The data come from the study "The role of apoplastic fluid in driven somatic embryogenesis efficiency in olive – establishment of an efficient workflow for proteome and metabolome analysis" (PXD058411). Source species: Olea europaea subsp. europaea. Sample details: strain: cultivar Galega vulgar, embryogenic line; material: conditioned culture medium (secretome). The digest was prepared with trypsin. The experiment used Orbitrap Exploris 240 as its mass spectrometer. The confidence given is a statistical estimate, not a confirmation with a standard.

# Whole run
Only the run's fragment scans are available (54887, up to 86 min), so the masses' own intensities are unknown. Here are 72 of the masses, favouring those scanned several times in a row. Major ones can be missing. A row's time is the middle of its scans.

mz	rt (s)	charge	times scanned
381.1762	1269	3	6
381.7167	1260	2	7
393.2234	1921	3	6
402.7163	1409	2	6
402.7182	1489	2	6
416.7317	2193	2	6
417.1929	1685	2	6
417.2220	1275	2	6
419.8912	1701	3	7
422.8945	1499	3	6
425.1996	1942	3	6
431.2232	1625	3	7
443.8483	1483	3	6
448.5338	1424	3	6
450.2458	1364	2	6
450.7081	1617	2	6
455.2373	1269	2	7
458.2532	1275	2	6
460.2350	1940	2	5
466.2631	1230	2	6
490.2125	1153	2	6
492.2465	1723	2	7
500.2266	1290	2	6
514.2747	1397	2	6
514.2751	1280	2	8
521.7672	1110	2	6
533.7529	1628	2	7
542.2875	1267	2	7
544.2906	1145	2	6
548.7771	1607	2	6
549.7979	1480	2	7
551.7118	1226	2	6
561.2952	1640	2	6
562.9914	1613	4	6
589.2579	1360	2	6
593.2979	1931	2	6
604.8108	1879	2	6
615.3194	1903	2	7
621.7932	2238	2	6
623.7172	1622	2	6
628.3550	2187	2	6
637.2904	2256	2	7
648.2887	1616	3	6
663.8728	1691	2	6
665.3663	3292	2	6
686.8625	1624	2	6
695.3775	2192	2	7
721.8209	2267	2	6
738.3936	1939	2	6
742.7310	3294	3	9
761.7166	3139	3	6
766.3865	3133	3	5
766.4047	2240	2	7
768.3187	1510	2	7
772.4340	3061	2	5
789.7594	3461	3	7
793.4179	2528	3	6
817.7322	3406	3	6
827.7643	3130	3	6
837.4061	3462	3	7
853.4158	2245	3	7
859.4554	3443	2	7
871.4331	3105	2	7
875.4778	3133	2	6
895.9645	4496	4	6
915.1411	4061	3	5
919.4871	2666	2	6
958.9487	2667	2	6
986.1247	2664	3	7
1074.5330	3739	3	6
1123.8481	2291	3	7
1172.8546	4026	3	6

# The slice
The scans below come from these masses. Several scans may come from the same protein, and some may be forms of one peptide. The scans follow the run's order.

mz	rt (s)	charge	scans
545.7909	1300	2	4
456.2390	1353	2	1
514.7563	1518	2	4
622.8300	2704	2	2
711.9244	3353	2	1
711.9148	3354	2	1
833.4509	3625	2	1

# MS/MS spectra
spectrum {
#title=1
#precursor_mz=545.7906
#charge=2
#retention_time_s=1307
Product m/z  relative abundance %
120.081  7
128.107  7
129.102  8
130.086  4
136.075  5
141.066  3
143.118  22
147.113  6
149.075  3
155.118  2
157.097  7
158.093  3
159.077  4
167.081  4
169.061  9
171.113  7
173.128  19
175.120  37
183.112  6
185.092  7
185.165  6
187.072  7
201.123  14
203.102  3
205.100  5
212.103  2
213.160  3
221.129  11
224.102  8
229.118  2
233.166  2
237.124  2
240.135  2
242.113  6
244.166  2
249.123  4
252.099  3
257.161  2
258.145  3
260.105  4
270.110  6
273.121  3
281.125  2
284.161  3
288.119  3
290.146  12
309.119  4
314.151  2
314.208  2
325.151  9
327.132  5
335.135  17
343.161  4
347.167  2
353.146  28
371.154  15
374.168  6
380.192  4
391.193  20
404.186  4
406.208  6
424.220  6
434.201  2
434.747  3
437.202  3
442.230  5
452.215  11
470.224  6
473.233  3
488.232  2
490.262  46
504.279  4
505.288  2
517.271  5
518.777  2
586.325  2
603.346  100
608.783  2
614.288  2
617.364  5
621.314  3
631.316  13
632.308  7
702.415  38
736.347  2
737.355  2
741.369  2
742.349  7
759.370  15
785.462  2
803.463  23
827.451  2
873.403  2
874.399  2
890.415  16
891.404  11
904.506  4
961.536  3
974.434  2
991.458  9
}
ID: EGTTVIVTDR
Conf.: almost certain, 99%
Peak identities:
  175.120 y1+
  290.146 y2+
  391.193 y3+
  490.262 y4+
  603.346 y5+
  702.415 y6+
  803.463 y7+
  904.506 y8+
  961.536 y9+
  187.072 b2+
  288.119 b3+
  488.232 b5+
  158.093 y1-NH3+
  273.121 y2-NH3+
  374.168 y3-NH3+
  473.233 y4-NH3+
  586.325 y5-NH3+
  169.061 b2-H2O+
  270.110 b3-H2O+
  371.154 b4-H2O+
  470.224 b5-H2O+
  159.077 a2+
  173.128 TV-CO internal
  183.112 TV-H2O internal
  185.092 TT-H2O internal
  185.165 VI-CO internal
  201.123 TV internal
  203.102 TT internal
  213.160 VI internal
  314.208 TVI internal

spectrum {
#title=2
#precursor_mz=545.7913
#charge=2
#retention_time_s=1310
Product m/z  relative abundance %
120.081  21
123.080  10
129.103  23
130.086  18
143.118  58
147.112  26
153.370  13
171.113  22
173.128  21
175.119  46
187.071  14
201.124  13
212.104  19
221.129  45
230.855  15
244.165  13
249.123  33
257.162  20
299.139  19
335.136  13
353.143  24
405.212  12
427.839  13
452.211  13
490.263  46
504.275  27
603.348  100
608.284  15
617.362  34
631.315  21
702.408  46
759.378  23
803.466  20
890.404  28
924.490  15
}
Same precursor as scan 1 and at about the same time. The peaks in common include that scan's b2+, y1+, y4+, y5+, y6+ and y7+.
ID: EGTTVIVTDR
Conf.: almost certain, 99%
Peak identities:
  175.119 y1+
  490.263 y4+
  603.348 y5+
  702.408 y6+
  803.466 y7+
  187.071 b2+

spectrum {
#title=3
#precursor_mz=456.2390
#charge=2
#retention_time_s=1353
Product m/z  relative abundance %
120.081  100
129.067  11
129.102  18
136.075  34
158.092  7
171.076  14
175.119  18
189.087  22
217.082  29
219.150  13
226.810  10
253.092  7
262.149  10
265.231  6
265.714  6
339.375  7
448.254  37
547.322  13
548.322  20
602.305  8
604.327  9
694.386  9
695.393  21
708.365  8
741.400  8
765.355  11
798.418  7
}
ID: TDFVVSSR as its M+1 isotope
Conf.: almost certain, 99%
Peak identities:
  175.119 y1+
  262.149 y2+
  448.254 y4+
  547.322 y5+
  694.386 y6+
  217.082 b2+
  158.092 y1-NH3+
  189.087 a2+
  120.081 Imm-F
  548.322 y5+ isotope
  695.393 y6+ isotope

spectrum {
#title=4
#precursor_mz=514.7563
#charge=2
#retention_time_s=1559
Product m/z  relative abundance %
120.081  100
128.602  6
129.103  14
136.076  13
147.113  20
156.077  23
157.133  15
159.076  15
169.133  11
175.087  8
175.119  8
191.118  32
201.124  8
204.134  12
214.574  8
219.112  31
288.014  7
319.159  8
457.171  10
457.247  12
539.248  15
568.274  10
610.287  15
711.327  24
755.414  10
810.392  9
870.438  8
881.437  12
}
ID: FAVTAGYDGK
Conf.: almost certain, 99%
Peak identities:
  147.113 y1+
  204.134 y2+
  319.159 y3+
  539.248 y5+
  610.287 y6+
  711.327 y7+
  810.392 y8+
  881.437 y9+
  219.112 b2+
  129.103 y1-H2O+
  191.118 a2+
  201.124 VT internal
  120.081 Imm-F
  136.076 Imm-Y

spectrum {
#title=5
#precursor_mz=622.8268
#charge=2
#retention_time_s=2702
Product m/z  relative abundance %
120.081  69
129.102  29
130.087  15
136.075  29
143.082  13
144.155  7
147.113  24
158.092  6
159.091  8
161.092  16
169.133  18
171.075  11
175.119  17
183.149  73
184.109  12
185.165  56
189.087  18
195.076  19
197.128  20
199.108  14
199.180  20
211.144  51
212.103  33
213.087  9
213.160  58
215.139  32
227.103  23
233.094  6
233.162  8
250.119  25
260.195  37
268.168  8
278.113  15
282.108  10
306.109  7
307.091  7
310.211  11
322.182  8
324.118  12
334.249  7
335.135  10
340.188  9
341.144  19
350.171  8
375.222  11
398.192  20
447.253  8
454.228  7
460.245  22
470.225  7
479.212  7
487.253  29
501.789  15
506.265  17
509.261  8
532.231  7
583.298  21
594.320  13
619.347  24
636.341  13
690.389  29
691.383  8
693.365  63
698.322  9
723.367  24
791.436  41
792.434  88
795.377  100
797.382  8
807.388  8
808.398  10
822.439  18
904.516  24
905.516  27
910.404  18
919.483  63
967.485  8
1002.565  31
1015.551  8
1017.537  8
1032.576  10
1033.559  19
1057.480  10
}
ID: NPELTALMDLK
Conf.: highly likely, 90%
Peak identities:
  147.113 y1+
  260.195 y2+
  375.222 y3+
  506.265 y4+
  619.347 y5+
  690.389 y6+
  791.436 y7+
  904.516 y8+
  1033.559 y9+
  212.103 b2+
  341.144 b3+
  454.228 b4+
  129.102 y1-H2O+
  130.087 y1-NH3+
  1015.551 y9-H2O+
  195.076 b2-NH3+
  324.118 b3-NH3+
  184.109 a2+
  905.516 y8+ isotope

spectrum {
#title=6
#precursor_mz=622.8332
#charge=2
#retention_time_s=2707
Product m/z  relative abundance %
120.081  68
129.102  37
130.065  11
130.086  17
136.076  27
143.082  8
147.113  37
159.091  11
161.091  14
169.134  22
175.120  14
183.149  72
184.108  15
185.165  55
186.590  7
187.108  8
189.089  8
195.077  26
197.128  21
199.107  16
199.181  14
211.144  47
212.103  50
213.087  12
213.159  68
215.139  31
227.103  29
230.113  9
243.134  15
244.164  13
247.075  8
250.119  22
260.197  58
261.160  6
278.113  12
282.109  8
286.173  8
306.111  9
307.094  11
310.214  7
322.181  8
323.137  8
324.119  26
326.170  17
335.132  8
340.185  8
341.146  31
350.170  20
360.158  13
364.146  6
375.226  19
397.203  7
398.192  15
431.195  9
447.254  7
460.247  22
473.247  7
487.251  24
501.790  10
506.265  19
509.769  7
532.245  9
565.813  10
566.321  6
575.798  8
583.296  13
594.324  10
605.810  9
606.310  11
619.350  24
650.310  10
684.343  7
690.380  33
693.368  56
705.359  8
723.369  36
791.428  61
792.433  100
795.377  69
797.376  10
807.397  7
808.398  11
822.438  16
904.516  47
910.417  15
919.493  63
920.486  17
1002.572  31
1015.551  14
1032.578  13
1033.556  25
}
Same precursor as scan 5 and at about the same time. Shared peaks include that scan's y2+, y3+, y4+, y5+, y6+, y7+, y8+ and y9+.
ID: NPELTALMDLK
Conf.: almost certain, 99%
Peak identities:
  147.113 y1+
  260.197 y2+
  375.226 y3+
  506.265 y4+
  619.350 y5+
  690.380 y6+
  791.428 y7+
  904.516 y8+
  1033.556 y9+
  565.813 y10++
  212.103 b2+
  341.146 b3+
  129.102 y1-H2O+
  130.086 y1-NH3+
  1015.551 y9-H2O+
  195.077 b2-NH3+
  323.137 b3-H2O+
  324.119 b3-NH3+
  184.108 a2+
  286.173 LTA internal
  340.185 PEL internal
  360.158 LMD internal
  431.195 ALMD internal

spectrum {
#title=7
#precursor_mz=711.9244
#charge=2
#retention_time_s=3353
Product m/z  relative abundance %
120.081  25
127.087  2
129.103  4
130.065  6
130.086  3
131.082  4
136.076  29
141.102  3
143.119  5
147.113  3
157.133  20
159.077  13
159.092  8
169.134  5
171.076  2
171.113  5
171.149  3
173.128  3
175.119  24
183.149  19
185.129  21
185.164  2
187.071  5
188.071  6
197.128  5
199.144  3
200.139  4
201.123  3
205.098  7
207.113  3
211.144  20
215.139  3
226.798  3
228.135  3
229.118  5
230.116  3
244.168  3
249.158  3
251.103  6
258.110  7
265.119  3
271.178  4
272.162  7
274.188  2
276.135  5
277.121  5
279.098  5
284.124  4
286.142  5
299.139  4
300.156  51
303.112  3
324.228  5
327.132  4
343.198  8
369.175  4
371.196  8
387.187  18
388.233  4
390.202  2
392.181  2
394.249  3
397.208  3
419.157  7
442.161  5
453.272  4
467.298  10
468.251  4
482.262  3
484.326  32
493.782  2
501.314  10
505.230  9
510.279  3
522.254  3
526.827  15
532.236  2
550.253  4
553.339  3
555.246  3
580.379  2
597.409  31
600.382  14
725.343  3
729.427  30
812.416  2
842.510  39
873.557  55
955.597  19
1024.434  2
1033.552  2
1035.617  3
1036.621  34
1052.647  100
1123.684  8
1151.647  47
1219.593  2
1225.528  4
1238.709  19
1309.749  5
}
ID: LADAPLLEVLNVR
Conf.: almost certain, 99%
Peak identities:
  175.119 y1+
  274.188 y2+
  388.233 y3+
  501.314 y4+
  600.382 y5+
  729.427 y6+
  842.510 y7+
  955.597 y8+
  1052.647 y9+
  526.827 y9++
  1123.684 y10+
  1238.709 y11+
  1309.749 y12+
  185.129 b2+
  300.156 b3+
  371.196 b4+
  468.251 b5+
  1035.617 b10+
  553.339 y10-H2O++
  157.133 a2+
  272.162 a3+
  343.198 a4+
  159.077 AD-CO internal
  183.149 PL-CO internal
  187.071 AD internal
  200.139 LN-CO internal
  201.123 EV-CO internal
  211.144 PL internal
  228.135 LN internal
  229.118 EV internal
  258.110 ADA internal
  284.124 DAP internal
  324.228 PLL internal
  397.208 DAPL internal
  453.272 PLLE internal

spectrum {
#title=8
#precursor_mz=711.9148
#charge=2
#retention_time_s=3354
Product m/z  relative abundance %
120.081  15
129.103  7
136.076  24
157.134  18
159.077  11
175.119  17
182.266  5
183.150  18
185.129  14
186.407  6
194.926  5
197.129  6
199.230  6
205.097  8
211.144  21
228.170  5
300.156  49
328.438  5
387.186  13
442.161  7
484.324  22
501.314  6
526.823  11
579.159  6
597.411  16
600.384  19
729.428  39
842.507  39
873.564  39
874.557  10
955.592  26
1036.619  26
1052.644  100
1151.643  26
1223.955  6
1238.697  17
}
Same precursor as scan 7 and at about the same time. Shared peaks include scan 7's y4+, y5+, y6+, y7+, y8+, y9+, y9++ and y11+.
ID: LADAPLLEVLNVR
Conf.: highly likely, 90%
Peak identities:
  175.119 y1+
  501.314 y4+
  600.384 y5+
  729.428 y6+
  842.507 y7+
  955.592 y8+
  1052.644 y9+
  526.823 y9++
  1238.697 y11+
  185.129 b2+
  300.156 b3+
  157.134 a2+
  183.150 PL-CO internal
  211.144 PL internal

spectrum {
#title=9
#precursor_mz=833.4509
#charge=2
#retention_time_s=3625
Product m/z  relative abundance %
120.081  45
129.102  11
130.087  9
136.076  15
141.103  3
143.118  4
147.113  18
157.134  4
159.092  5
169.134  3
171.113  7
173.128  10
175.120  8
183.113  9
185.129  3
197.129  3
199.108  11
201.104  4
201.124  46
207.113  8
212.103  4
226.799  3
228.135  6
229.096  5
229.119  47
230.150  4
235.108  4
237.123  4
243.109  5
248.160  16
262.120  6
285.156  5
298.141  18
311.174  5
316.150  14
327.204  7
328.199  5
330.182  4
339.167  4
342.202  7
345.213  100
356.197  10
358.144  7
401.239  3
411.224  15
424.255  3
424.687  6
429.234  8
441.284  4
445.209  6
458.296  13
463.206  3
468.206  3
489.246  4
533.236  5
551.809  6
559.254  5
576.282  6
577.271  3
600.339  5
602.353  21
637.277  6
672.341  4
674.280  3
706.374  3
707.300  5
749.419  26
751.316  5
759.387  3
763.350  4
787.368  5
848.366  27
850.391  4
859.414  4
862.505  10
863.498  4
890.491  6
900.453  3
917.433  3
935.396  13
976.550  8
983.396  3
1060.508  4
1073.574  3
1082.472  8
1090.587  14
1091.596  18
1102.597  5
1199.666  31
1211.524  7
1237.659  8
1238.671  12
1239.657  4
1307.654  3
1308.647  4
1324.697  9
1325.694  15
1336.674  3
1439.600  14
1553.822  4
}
ID: LDLSFNNLFGSIPTK
Conf.: almost certain, 99%
Peak identities:
  147.113 y1+
  248.160 y2+
  345.213 y3+
  458.296 y4+
  602.353 y6+
  749.419 y7+
  862.505 y8+
  976.550 y9+
  1090.587 y10+
  1237.659 y11+
  1324.697 y12+
  229.119 b2+
  342.202 b3+
  429.234 b4+
  129.102 y1-H2O+
  130.087 y1-NH3+
  230.150 y2-H2O+
  327.204 y3-H2O+
  1073.574 y10-NH3+
  1307.654 y12-NH3+
  411.224 b4-H2O+
  672.341 b6-H2O+
  787.368 b7-NH3+
  900.453 b8-NH3+
  201.124 a2+
  401.239 a4+
  171.113 PT-CO internal
  199.108 PT internal
  207.113 SF-CO internal
  228.135 NL internal
  235.108 SF internal
  262.120 FN internal
  298.141 DLS-H2O internal
  316.150 DLS internal
  489.246 FNNL internal
  120.081 Imm-F
  1091.596 y10+ isotope
  1238.671 y11+ isotope
  1308.647 y12-NH3+ isotope
  1325.694 y12+ isotope

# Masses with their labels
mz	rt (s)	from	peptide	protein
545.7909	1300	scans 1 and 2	EGTTVIVTDR	Expansin-like A2 (A0A8S0RS80)
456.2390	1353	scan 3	TDFVVSSR as its M+1 isotope	Expansin-like A2 (A0A8S0RS80)
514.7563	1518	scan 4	FAVTAGYDGK	Expansin-like A2 (A0A8S0RS80)
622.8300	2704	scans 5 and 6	NPELTALMDLK	Somatic embryogenesis receptor kinase 4 (A0A8S0U0H3)
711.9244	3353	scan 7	LADAPLLEVLNVR	Somatic embryogenesis receptor kinase 4 (A0A8S0U0H3)
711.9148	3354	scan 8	LADAPLLEVLNVR	Somatic embryogenesis receptor kinase 4 (A0A8S0U0H3)
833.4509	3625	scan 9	LDLSFNNLFGSIPTK	Somatic embryogenesis receptor kinase 4 (A0A8S0U0H3)

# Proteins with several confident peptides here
- Scans 1, 2, 3 and 4: 3 peptides of Expansin-like A2 (OLEA9_A104782, A0A8S0RS80). These scans cover residues 87-96, 102-109 and 211-220 of its 264 residues.
- Scans 5, 6, 7, 8 and 9: 3 peptides of Somatic embryogenesis receptor kinase 4 (OLEA9_A009224, A0A8S0U0H3). These scans cover residues 25-35 and 193-220 of its 675 residues.